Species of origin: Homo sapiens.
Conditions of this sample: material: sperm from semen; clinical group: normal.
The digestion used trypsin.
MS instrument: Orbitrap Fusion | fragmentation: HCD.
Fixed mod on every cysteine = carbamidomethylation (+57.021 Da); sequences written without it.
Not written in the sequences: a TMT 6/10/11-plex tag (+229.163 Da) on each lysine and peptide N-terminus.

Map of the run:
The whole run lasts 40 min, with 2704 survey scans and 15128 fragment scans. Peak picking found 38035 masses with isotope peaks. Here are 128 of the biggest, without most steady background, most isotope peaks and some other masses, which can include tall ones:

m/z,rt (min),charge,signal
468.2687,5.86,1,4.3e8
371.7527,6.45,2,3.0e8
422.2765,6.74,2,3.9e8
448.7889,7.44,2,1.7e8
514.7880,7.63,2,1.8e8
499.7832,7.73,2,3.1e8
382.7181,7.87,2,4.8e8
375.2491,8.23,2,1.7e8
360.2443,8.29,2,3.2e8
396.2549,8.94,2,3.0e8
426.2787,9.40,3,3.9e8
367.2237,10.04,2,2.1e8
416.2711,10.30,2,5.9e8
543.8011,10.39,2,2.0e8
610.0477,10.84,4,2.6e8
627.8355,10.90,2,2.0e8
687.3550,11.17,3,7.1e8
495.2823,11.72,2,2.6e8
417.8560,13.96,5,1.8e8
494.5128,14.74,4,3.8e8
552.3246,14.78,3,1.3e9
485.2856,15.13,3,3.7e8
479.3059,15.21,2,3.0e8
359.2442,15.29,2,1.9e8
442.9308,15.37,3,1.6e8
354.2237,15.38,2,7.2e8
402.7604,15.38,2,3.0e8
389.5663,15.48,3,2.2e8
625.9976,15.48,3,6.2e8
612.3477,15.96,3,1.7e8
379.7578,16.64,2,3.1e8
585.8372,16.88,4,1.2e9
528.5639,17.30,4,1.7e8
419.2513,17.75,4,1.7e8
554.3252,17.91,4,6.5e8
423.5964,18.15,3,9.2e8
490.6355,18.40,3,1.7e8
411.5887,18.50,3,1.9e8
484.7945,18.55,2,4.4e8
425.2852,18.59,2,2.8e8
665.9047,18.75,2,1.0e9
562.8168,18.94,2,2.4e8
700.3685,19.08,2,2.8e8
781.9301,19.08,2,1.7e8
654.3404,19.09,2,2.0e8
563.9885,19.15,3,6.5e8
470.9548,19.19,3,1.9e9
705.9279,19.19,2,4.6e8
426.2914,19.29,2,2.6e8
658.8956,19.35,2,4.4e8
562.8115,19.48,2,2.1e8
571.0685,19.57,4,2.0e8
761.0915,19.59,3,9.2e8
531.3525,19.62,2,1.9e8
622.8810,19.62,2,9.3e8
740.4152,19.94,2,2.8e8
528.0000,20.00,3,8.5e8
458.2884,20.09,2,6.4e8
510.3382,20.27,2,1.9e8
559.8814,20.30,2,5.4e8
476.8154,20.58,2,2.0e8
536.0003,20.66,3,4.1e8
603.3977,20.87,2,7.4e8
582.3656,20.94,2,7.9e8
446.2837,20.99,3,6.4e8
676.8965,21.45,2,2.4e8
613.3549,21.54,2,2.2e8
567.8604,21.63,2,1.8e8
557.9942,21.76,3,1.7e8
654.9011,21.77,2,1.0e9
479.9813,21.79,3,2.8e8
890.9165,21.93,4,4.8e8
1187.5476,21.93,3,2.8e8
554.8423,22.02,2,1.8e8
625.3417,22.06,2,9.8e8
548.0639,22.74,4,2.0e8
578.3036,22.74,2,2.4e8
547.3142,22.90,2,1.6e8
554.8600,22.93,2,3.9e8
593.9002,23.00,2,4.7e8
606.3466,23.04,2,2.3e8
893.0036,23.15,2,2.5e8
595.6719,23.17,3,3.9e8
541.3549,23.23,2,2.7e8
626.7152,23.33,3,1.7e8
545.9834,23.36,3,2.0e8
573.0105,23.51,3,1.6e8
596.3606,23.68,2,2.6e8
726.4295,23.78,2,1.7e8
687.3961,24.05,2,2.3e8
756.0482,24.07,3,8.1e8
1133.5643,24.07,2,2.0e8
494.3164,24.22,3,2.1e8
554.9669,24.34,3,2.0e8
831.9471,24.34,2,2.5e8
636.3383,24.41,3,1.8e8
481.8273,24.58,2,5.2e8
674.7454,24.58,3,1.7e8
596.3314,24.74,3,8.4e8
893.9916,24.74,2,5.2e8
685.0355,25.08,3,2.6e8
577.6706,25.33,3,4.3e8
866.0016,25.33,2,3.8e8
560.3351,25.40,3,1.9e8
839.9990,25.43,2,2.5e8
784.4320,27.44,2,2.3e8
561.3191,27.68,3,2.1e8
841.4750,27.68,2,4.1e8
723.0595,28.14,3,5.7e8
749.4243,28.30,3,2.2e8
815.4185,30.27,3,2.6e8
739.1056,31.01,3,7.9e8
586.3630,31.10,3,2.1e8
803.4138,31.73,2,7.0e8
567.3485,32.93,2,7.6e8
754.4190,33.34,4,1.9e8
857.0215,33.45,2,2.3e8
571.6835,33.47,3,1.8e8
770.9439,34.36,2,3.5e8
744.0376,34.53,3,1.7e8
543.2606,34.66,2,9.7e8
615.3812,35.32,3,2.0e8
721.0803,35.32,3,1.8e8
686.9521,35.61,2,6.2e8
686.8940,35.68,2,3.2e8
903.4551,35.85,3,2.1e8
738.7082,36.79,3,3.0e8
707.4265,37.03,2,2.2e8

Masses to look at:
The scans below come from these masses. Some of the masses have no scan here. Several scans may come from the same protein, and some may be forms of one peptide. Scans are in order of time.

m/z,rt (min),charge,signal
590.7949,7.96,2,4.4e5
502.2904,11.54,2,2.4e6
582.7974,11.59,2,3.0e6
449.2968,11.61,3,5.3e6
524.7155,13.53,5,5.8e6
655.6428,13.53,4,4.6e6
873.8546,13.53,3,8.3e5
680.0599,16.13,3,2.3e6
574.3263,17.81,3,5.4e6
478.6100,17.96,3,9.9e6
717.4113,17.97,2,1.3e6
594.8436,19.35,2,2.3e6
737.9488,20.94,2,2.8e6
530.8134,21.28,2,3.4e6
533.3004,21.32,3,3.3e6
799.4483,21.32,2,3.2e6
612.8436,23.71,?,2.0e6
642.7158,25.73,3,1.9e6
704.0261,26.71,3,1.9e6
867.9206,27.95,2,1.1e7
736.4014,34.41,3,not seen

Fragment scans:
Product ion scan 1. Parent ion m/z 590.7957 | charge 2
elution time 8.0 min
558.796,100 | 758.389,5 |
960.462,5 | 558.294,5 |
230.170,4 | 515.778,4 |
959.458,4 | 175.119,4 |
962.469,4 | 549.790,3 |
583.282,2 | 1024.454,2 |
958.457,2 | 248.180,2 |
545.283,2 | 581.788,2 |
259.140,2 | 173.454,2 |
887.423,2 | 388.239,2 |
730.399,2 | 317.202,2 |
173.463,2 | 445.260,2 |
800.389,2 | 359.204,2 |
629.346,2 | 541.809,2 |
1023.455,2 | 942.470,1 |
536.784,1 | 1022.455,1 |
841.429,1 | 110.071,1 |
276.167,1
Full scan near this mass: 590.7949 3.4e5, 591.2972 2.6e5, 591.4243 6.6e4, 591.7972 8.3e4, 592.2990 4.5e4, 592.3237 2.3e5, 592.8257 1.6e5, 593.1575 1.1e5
Ranking:
* SAGPSEM[Oxidation]TR [90%]
Protein: Centrosome-associated protein ALMS1 (ALMS1, Q8TCU4)
Annotation: y(1) 175.119; tag ion 230.170; y(2)-NH3 259.140; y(2) 276.167; b(1) 317.202; y(3)-CH4SO 359.204; b(2) 388.239; b(3) 445.260; prec-CH4SO++ 558.796; prec-H2O++ 581.788; b(5) 629.346; b(6) 758.389; y(8)-CH4SO 800.389; b(7)-CH4SO 841.429; b(8)-CH4SO 942.470

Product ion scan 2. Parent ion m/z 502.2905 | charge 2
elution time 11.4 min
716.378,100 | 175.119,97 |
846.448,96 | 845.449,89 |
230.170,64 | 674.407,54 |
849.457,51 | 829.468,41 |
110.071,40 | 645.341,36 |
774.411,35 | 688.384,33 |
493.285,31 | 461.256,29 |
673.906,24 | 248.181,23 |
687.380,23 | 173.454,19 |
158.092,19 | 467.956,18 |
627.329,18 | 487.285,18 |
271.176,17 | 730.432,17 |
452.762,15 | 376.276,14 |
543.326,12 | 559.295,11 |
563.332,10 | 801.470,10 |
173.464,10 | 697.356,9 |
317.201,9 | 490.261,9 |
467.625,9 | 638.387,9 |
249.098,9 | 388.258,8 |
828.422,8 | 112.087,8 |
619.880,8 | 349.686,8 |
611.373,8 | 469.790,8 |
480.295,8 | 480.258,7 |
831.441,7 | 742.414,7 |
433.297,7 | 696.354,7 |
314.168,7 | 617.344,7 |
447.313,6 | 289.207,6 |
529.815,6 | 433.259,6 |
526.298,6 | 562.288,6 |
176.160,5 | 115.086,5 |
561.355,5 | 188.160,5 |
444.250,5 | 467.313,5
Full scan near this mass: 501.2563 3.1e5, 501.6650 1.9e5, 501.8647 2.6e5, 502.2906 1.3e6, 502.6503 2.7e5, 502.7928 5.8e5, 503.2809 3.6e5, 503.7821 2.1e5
Ranking:
* SGSPSALR [90%]
Protein: Retinoic acid receptor responder protein 1 (RARRES1, P49788)
Annotation: immonium R-NH3 112.087; y(1)-NH3 158.092; y(1) 175.119; tag ion 230.170; y(2)-NH3 271.176; a(1) 289.207; b(1) 317.201; a(3) 433.259; b(3) 461.256; prec-H2O++ 493.285; y(5)-NH3 526.298; y(5) 543.326; a(5) 617.344; b(5)-H2O 627.329; b(5) 645.341; y(7) 687.380; a(6) 688.384; b(6) 716.378; a(7) 801.470; b(7) 829.468

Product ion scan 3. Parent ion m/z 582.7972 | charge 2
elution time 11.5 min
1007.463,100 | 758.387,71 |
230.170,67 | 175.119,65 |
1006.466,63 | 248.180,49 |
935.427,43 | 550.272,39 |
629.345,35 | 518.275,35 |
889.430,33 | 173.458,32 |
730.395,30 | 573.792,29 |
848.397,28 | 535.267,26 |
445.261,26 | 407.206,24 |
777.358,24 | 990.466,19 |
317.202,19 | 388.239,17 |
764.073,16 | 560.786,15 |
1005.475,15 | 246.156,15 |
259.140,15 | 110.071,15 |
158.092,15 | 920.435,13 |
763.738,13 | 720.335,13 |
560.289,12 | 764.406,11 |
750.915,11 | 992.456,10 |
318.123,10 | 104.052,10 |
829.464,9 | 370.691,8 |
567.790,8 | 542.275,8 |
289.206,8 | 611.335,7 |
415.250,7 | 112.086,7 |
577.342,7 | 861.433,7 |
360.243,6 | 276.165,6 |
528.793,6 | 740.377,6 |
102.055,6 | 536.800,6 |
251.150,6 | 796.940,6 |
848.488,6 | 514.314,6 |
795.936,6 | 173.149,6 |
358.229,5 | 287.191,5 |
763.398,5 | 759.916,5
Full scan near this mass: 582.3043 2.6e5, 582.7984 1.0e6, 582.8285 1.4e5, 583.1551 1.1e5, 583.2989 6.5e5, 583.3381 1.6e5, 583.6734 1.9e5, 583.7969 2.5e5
Against scan 1, the neutral mass is about 16.00 Da lighter. Recurring here: that scan's b(1), b(2), b(3), b(5), b(6), y(1) and y(2).
Ranking:
* SAGPSEMTR [99%]
Protein: Centrosome-associated protein ALMS1 (ALMS1, Q8TCU4)
Annotation: immonium E 102.055; immonium M 104.052; immonium R-NH3 112.086; y(1)-NH3 158.092; y(1) 175.119; tag ion 230.170; y(2)-NH3 259.140; y(2) 276.165; a(1) 289.206; b(1) 317.202; a(2) 360.243; b(2) 388.239; y(3) 407.206; b(3) 445.261; prec-H2O++ 573.792; b(5)-H2O 611.335; b(5) 629.345; y(6) 720.335; a(6) 730.395; b(6)-H2O 740.377; b(6) 758.387; y(7) 777.358; y(8) 848.397; a(7) 861.433; b(7) 889.430; b(8) 990.466

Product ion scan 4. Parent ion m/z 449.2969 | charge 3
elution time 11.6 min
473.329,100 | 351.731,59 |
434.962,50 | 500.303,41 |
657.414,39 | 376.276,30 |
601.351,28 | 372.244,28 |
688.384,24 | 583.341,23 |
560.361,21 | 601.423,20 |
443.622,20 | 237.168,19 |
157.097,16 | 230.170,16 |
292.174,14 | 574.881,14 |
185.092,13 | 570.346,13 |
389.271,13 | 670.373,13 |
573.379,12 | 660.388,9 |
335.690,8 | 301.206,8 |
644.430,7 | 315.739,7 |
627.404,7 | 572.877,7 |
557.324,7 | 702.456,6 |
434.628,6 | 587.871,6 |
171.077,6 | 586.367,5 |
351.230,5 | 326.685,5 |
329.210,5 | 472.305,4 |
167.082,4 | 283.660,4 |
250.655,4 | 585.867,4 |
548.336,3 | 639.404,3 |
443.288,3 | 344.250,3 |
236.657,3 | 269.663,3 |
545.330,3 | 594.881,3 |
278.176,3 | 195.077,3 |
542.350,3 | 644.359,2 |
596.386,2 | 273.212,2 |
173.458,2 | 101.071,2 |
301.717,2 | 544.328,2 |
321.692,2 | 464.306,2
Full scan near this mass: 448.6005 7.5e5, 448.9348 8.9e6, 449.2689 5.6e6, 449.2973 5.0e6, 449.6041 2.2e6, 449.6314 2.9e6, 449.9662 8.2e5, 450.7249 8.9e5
Ranking: no peptide assigned

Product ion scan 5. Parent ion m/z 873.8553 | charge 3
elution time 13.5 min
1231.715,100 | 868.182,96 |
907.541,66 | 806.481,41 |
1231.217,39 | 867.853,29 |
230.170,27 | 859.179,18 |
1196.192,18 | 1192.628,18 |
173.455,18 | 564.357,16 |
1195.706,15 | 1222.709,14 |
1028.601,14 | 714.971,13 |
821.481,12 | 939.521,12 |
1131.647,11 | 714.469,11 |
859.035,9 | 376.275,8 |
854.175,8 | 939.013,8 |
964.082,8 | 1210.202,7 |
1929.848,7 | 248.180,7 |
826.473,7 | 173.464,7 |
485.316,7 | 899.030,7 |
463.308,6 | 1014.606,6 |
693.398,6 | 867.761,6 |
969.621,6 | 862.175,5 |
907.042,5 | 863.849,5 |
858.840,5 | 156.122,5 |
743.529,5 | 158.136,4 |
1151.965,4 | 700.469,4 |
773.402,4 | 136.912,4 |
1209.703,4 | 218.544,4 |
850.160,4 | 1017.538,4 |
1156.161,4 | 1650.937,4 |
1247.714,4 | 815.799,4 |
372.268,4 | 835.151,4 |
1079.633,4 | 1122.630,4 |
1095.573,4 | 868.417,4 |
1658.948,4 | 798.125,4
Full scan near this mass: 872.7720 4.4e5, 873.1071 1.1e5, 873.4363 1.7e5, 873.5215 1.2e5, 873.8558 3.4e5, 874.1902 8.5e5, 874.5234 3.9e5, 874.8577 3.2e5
Ranking:
* KRPETKPSSDLETSK [99%]
Protein: Protein FAM114A2 (FAM114A2, Q9NRY5)
Annotation: tag ion 230.170; b(2)++ 372.268; y(1) 376.275; y(2) 463.308; b(4)++ 485.316; y(3) 564.357; y(4) 693.398; b(6)++ 714.469; b(6)++ iso1 714.971; b(2) 743.529; y(5) 806.481; prec-H2O+++ 867.853; prec-NH3+++ 868.182; b(10)-NH3++ 899.030; b(10)++ 907.541; y(13)++ 939.013; y(13)++ iso1 939.521; b(11)++ 964.082; b(4) 969.621; b(12)++ 1028.601; y(8) 1095.573; y(9) 1192.628; y(11) 1650.937

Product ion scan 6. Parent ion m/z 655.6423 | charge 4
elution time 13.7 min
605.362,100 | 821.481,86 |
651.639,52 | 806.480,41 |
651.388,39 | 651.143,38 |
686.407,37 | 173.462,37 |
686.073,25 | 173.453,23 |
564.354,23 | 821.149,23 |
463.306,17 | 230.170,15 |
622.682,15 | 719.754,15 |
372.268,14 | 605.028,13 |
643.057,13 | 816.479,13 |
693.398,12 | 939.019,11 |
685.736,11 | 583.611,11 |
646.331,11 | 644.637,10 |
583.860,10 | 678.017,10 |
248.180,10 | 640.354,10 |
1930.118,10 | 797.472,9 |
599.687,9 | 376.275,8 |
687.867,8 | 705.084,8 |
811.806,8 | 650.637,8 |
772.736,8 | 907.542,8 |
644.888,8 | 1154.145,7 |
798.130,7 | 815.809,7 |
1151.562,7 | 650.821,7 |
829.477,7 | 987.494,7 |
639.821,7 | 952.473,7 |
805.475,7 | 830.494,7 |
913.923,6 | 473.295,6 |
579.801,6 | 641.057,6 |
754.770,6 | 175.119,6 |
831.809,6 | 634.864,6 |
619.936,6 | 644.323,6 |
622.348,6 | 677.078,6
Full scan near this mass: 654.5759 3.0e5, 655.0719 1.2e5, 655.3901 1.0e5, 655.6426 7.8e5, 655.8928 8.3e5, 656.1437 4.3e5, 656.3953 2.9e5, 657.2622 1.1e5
Same neutral mass as scan 5, at another charge and at about the same time. Shared peaks include that scan's b(2)++, b(10)++, y(1), y(2), y(3), y(4), y(5) and y(13)++.
Ranking:
* KRPETKPSSDLETSK [90%]
Protein: Protein FAM114A2 (FAM114A2, Q9NRY5)
Annotation: tag ion 230.170; b(2)++ 372.268; y(1) 376.275; y(2) 463.306; y(3) 564.354; b(10)+++ 605.362; b(11)+++ 643.057; prec-H2O++++ 651.143; prec-NH3++++ 651.388; prec-NH3++++ iso1 651.639; b(12)+++ 686.073; b(12)+++ iso1 686.407; y(4) 693.398; b(13)+++ 719.754; y(5) 806.480; b(10)++ 907.542; y(13)++ 939.019

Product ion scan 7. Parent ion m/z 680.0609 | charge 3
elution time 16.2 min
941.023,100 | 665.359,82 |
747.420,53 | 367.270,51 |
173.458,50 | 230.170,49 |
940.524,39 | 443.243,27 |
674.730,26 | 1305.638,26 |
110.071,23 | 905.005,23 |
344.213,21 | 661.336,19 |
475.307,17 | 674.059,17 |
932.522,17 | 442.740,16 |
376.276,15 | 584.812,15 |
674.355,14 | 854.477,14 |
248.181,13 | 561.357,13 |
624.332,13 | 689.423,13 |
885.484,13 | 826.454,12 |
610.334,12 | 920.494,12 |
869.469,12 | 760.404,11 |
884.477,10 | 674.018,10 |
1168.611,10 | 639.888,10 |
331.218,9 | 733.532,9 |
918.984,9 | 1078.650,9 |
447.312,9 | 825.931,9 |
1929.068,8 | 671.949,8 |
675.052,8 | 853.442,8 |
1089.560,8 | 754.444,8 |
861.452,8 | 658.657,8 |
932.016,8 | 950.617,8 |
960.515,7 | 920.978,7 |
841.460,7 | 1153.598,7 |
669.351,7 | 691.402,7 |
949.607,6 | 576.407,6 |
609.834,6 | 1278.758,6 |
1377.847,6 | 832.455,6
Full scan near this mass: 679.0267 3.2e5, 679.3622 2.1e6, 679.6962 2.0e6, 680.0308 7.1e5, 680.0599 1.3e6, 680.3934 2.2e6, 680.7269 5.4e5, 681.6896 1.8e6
Ranking:
* TSNEVTVETDKK [99%]
Protein: Protein FAM114A2 (FAM114A2, Q9NRY5)
Annotation: tag ion 230.170; b(1) 331.218; y(2)++ 367.270; y(1) 376.276; y(4)++ 475.307; y(7)++ 639.888; b(4) 661.336; prec-H2O+++ 674.059; y(8)++ 689.423; y(2) 733.532; b(5) 760.404; y(11)++ 854.477; b(6) 861.452; a(7) 932.522; y(4) 949.607; y(4) iso1 950.617; b(7) 960.515; y(5) 1078.650; b(8) 1089.560; y(7) 1278.758; b(10) 1305.638; y(8) 1377.847

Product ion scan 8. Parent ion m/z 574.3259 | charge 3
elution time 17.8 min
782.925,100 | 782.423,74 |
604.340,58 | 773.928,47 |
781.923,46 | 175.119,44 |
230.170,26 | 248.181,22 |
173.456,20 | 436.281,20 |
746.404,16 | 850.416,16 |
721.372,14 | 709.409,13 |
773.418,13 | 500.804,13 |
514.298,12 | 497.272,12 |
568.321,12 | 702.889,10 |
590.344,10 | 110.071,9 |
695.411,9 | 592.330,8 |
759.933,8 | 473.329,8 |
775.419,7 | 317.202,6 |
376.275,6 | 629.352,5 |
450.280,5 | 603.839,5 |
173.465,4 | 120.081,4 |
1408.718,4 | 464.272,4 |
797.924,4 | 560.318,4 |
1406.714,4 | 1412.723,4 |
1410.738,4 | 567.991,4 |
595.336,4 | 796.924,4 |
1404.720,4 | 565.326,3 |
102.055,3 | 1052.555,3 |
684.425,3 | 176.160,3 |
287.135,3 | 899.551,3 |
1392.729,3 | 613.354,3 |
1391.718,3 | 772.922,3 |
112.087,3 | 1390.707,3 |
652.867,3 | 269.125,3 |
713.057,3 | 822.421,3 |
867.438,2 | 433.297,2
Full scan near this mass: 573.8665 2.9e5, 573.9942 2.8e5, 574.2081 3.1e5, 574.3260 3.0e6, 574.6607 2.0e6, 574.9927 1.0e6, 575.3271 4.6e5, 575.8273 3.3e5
Ranking:
* SFQEEKPLER [99%]
Protein: Centrosome-associated protein ALMS1 (ALMS1, Q8TCU4)
Annotation: immonium E 102.055; immonium R-NH3 112.087; immonium F 120.081; y(1) 175.119; tag ion 230.170; y(2)-NH3 287.135; b(1) 317.202; y(5)++ 436.281; b(2) 464.272; y(4)-NH3 497.272; y(6)++ 500.804; y(4) 514.298; y(7)++ 565.326; prec-H2O+++ 568.321; b(3) 592.330; b(6)-H2O++ 595.336; b(6)++ 604.340; y(8)++ 629.352; b(7)++ 652.867; y(9)++ 702.889; b(8)++ 709.409; b(4) 721.372; b(9)++ 773.928; a(5) 822.421; b(5) 850.416

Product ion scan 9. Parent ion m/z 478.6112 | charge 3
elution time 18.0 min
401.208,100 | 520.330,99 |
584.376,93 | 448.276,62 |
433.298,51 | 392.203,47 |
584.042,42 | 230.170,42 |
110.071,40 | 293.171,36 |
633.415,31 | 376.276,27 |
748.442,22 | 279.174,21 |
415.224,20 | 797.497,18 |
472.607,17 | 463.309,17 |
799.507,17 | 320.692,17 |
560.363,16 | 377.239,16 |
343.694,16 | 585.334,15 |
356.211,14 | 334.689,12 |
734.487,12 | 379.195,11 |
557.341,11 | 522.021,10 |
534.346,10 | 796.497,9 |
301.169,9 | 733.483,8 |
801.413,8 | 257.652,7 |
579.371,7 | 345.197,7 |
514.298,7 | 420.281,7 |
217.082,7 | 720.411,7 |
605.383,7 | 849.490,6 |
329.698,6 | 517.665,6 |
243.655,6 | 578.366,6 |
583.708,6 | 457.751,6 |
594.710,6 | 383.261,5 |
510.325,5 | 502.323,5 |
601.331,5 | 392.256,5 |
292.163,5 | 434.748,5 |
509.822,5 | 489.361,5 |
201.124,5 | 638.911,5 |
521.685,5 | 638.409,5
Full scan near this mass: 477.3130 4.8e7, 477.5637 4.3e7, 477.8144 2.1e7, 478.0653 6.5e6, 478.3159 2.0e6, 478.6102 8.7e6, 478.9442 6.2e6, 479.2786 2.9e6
Ranking:
* FHSLDAASK [99%]
Protein: Centrosome-associated protein ALMS1 (ALMS1, Q8TCU4)
Annotation: immonium H 110.071; tag ion 230.170; b(2)++ 257.652; b(3)-H2O++ 292.163; b(3)++ 301.169; y(1) 376.276; b(1) 377.239; b(5)++ 415.224; y(2) 463.309; prec-H2O+++ 472.607; b(2) 514.298; y(3) 534.346; b(3) 601.331; y(4) 605.383; y(5) 720.411

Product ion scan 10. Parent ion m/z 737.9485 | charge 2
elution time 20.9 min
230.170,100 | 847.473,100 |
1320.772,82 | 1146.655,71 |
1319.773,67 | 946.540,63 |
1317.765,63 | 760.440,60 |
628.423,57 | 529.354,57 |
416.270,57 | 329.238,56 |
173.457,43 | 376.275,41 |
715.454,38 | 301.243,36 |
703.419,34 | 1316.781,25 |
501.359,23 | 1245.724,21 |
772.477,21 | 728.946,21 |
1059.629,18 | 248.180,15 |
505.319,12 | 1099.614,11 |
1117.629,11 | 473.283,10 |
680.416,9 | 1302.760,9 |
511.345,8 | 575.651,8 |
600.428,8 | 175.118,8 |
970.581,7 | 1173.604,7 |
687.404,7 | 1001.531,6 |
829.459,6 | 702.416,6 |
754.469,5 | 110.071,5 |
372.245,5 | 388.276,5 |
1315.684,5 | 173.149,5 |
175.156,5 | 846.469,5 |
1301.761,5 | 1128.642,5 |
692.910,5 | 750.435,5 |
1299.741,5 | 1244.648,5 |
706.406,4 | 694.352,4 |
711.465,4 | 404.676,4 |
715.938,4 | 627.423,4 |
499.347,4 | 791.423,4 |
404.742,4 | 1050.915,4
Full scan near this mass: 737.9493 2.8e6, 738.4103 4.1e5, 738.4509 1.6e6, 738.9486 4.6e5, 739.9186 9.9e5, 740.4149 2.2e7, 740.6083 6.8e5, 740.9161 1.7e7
Ranking:
* VSIVSGPTEK [99%]
Protein: Centrosome-associated protein ALMS1 (ALMS1, Q8TCU4)
Annotation: tag ion 230.170; a(1) 301.243; b(1) 329.238; y(1) 376.275; a(2) 388.276; b(2) 416.270; a(3) 501.359; y(2) 505.319; b(3)-H2O 511.345; b(3) 529.354; a(4) 600.428; b(4) 628.423; y(4) 703.419; b(5) 715.454; prec-H2O++ 728.946; b(6)-H2O 754.469; y(5) 760.440; b(6) 772.477; y(6)-H2O 829.459; y(6) 847.473; y(7) 946.540; b(8) 970.581; y(8) 1059.629; b(9) 1099.614; y(9)-H2O 1128.642; y(9) 1146.655

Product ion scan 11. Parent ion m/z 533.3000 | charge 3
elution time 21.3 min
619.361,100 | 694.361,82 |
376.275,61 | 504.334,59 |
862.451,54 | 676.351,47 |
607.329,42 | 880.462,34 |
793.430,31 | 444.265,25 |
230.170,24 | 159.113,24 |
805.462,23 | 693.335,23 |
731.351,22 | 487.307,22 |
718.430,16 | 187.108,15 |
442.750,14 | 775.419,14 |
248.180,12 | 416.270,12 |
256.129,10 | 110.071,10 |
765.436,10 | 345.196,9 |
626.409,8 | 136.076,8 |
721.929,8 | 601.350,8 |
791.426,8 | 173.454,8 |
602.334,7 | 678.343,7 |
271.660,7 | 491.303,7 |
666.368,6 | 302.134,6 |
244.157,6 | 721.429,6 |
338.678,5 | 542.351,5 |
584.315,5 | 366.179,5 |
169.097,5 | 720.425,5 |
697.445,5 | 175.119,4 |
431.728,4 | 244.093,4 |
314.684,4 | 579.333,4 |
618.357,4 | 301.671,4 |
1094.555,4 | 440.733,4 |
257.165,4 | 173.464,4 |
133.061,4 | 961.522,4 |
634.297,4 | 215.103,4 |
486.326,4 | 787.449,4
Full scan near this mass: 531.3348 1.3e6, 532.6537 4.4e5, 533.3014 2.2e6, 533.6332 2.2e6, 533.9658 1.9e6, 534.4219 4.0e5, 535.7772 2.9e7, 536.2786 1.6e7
Ranking:
* DVYSVSVDQK [99%]
Protein: Protein DPCD (DPCD, Q9BVM2)
Annotation: immonium Y 136.076; SV-CO internal 159.113; SV-H2O internal 169.097; SV internal 187.108; VD internal 215.103; tag ion 230.170; DQ internal 244.093; y(2)-NH3++ 244.157; y(3)-NH3++ 301.671; SVD internal 302.134; b(1) 345.196; y(1) 376.275; a(2) 416.270; b(2) 444.265; y(2)-H2O 486.326; y(2)-NH3 487.307; y(2) 504.334; a(3) 579.333; y(3)-H2O 601.350; y(3)-NH3 602.334; b(3) 607.329; y(3) 619.361; a(4) 666.368; b(4)-H2O 676.351; b(4) 694.361; y(4) 718.430; a(5) 765.436; b(5)-H2O 775.419; y(5)-H2O 787.449; b(5) 793.430; y(5) 805.462; b(6)-H2O 862.451; b(6) 880.462; b(7)-H2O 961.522; b(8) 1094.555
Probable co-eluting peptide: SVPLATAPMAEQR/3 at m/z 533.97, with y(1) 175.119; b(4) 626.409; y(5) 634.297; b(5) 697.445; y(6) 731.351

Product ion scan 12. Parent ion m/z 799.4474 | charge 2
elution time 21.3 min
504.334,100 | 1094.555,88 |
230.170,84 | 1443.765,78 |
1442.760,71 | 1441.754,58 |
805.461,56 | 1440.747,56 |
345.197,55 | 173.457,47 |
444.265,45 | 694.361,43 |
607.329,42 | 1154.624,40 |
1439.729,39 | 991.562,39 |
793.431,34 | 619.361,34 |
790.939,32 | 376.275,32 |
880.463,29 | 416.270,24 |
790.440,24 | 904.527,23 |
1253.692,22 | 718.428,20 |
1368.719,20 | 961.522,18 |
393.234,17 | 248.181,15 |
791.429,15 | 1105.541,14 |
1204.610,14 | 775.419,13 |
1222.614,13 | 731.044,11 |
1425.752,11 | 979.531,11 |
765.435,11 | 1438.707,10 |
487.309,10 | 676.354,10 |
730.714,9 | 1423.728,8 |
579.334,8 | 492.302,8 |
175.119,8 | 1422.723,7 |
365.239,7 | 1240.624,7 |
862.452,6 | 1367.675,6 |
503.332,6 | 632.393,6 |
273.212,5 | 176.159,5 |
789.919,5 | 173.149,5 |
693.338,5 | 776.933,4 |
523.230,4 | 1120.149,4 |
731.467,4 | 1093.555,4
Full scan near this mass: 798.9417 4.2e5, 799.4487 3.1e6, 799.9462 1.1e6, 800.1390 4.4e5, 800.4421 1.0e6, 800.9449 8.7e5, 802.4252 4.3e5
Same neutral mass as scan 11, in a different charge state and at about the same time. Recurring here: scan 11's b(5), b(6), b(8), y(1), y(2), y(3), y(4) and y(5).
Ranking:
* DVYSVSVDQK [99%]
Protein: Protein DPCD (DPCD, Q9BVM2)
Annotation: tag ion 230.170; b(1) 345.197; y(1) 376.275; a(2) 416.270; b(2) 444.265; y(2)-NH3 487.309; y(2) 504.334; a(3) 579.334; b(3) 607.329; y(3) 619.361; b(4)-H2O 676.354; b(4) 694.361; y(4) 718.428; a(5) 765.435; b(5)-H2O 775.419; prec-H2O++ 790.440; prec-NH3++ 790.939; b(5) 793.431; y(5) 805.461; b(6)-H2O 862.452; b(6) 880.463; y(6) 904.527; b(7)-H2O 961.522; b(7) 979.531; y(7) 991.562; b(8) 1094.555; y(8) 1154.624; b(9)-H2O 1204.610; b(9) 1222.614; y(9) 1253.692

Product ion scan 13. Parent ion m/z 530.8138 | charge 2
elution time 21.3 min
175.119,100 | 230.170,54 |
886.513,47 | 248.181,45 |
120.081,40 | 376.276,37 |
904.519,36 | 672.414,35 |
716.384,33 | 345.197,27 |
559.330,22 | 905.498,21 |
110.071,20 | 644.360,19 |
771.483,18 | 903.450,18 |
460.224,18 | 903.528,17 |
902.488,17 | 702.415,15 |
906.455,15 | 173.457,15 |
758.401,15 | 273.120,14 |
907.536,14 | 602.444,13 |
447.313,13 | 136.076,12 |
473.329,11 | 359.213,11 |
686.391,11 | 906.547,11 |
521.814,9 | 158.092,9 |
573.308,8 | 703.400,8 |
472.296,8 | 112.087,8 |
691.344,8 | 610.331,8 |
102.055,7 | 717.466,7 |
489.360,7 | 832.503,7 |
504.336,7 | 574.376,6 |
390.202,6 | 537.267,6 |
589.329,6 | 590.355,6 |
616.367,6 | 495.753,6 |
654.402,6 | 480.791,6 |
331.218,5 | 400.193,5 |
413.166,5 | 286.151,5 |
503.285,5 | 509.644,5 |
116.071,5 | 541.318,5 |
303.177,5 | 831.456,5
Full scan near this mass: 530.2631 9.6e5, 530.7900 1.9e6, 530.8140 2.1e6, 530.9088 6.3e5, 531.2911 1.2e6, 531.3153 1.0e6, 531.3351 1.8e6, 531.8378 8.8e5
Ranking:
* ELSLVDR [99%]
Protein: Centrosome-associated protein ALMS1 (ALMS1, Q8TCU4)
Annotation: immonium E 102.055; immonium R-NH3 112.087; y(1)-NH3 158.092; y(1) 175.119; tag ion 230.170; y(2)-NH3 273.120; a(1) 331.218; b(1) 359.213; b(2) 472.296; prec-H2O++ 521.814; b(3)-H2O 541.318; b(3) 559.330; y(5) 589.329; b(4)-H2O 654.402; b(4) 672.414; y(6) 702.415; b(5) 771.483; b(6) 886.513

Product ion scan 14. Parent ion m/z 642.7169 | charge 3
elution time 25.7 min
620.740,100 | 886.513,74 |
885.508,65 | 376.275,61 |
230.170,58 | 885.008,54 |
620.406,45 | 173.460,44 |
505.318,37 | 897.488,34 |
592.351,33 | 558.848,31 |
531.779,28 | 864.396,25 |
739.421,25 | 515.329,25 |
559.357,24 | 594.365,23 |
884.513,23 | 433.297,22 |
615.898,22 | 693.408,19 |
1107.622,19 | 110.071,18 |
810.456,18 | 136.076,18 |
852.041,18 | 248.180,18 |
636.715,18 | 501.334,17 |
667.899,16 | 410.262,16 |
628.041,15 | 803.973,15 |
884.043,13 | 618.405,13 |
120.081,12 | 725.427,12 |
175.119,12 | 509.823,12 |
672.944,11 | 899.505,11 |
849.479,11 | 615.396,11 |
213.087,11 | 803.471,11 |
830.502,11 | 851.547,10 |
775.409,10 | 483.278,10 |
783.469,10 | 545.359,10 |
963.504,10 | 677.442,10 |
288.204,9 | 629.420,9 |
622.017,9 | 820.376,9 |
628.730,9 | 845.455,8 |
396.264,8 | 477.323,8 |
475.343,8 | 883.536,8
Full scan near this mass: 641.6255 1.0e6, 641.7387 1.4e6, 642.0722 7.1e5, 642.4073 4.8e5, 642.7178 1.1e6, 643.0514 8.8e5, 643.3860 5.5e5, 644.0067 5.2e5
Ranking:
* MKTPLSAFSEK [99%]
Protein: Centrosome-associated protein ALMS1 (ALMS1, Q8TCU4)
Annotation: immonium F 120.081; tag ion 230.170; y(1) 376.275; b(3)++ 410.262; y(2) 505.318; b(5)++ 515.329; b(6)++ 558.848; y(3) 592.351; b(7)++ 594.365; prec-H2O+++ 636.715; b(8)++ 667.899; y(4) 739.421; y(10)++ 783.469; y(5) 810.456; y(6) 897.488; y(8) 1107.622

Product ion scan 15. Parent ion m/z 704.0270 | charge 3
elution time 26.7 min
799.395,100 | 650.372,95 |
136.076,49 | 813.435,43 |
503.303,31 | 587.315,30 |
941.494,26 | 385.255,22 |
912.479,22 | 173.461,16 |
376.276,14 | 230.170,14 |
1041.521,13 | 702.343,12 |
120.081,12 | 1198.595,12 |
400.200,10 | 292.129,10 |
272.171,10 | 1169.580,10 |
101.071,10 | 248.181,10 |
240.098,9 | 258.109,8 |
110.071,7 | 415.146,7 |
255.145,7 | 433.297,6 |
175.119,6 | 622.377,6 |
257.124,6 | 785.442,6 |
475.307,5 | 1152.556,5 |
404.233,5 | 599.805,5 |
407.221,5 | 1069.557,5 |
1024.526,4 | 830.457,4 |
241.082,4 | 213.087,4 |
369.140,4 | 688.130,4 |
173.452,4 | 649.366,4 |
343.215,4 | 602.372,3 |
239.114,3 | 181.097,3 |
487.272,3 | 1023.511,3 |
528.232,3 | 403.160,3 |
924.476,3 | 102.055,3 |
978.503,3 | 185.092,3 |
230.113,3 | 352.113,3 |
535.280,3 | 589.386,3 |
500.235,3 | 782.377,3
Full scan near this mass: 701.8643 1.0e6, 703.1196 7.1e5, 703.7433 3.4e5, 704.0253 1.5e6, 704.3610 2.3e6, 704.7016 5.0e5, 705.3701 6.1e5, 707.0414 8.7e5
Ranking:
* SSVFYQQELPDSDLPR [99%]
Protein: Centrosome-associated protein ALMS1 (ALMS1, Q8TCU4)
Annotation: immonium Q 101.071; immonium E 102.055; immonium F 120.081; immonium Y 136.076; y(1) 175.119; PD-CO internal 185.092; PD internal 213.087; QE-CO internal 230.113; tag ion 230.170; QE-H2O internal 240.098; y(2)-NH3 255.145; QQ internal 257.124; QE internal 258.109; y(2) 272.171; YQ internal 292.129; y(3) 385.255; y(7)++ 400.200; b(2) 404.233; PDSD internal 415.146; a(3) 475.307; b(3) 503.303; PDSDL internal 528.232; y(5) 587.315; a(4) 622.377; b(4) 650.372; y(6) 702.343; a(5) 785.442; y(7) 799.395; b(5) 813.435; y(8) 912.479; b(6) 941.494; y(9)-H2O 1023.511; y(9) 1041.521; b(7) 1069.557; y(10)-NH3 1152.556; y(10) 1169.580; b(8) 1198.595

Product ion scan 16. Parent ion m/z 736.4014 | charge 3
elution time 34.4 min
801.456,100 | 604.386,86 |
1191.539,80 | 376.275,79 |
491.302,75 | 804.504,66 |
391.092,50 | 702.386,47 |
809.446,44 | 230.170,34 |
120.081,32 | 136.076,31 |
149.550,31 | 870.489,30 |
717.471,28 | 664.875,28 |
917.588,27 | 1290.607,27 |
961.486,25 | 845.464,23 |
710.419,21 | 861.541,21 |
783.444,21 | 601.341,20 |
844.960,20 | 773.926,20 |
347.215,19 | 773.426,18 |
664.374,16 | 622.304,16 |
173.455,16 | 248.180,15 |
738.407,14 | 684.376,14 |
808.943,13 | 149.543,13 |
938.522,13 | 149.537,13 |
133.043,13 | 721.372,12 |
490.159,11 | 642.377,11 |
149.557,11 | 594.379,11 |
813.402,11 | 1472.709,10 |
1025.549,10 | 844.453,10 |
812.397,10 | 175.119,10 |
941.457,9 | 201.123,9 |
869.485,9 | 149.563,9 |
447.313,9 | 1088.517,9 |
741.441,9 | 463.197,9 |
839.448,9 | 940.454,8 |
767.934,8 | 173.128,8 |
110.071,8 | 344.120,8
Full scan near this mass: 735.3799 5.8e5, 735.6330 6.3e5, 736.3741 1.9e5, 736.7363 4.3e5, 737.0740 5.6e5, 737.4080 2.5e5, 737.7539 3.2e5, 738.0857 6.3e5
Ranking:
* ELETVCN[Deamidated]DVLSLLDK [95%]
Protein: 14-3-3 protein eta (YWHAH, Q04917)
Annotation: immonium C(cam) 133.043; TV-CO internal 173.128; TV internal 201.123; tag ion 230.170; y(1) 376.275; CN[Deamidated]D internal 391.092; VCN[Deamidated]D internal 490.159; y(2) 491.302; b(3) 601.341; y(3) 604.386; b(4)-H2O 684.376; b(4) 702.386; y(4) 717.471; b(5)-H2O 783.444; b(5) 801.456; y(5) 804.504; y(6) 917.588; b(6) 961.486; b(8) 1191.539; b(9) 1290.607; b(11)-H2O 1472.709

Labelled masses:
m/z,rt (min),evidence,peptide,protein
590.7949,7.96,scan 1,SAGPSEM[Oxidation]TR,ALMS1
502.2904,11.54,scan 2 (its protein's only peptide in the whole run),SGSPSALR,RARRES1 (rests on one peptide)
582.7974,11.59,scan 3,SAGPSEMTR,ALMS1
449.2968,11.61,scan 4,unknown,-
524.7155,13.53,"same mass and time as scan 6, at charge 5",KRPETKPSSDLETSK,FAM114A2
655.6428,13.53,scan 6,KRPETKPSSDLETSK,FAM114A2
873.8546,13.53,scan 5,KRPETKPSSDLETSK,FAM114A2
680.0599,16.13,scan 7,TSNEVTVETDKK,FAM114A2
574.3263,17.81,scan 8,SFQEEKPLER,ALMS1
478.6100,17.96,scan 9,FHSLDAASK,ALMS1
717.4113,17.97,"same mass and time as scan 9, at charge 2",FHSLDAASK,ALMS1
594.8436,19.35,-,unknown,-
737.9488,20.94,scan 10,VSIVSGPTEK,ALMS1
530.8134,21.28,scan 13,ELSLVDR,ALMS1
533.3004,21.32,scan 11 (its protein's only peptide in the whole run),DVYSVSVDQK,DPCD (rests on one peptide)
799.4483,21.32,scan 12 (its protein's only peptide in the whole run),DVYSVSVDQK,DPCD (rests on one peptide)
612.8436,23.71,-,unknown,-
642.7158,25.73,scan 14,MKTPLSAFSEK,ALMS1
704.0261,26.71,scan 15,SSVFYQQELPDSDLPR,ALMS1
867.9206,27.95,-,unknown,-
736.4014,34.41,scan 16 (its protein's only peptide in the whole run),ELETVCN[Deamidated]DVLSLLDK,YWHAH (rests on one peptide)

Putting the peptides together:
- Scans 1, 3, 8, 9, 10, 13, 14 and 15: 7 peptides of Centrosome-associated protein ALMS1 (ALMS1, Q8TCU4). These scans cover residues 961-976, 1597-1606, 2606-2614, 2805-2814, 3068-3076, 3185-3195 and 3622-3628 of its 4168 residues.
- Scans 5, 6 and 7: 2 peptides of Protein FAM114A2 (FAM114A2, Q9NRY5). These scans cover residues 51-65 and 223-234 of its 505 residues.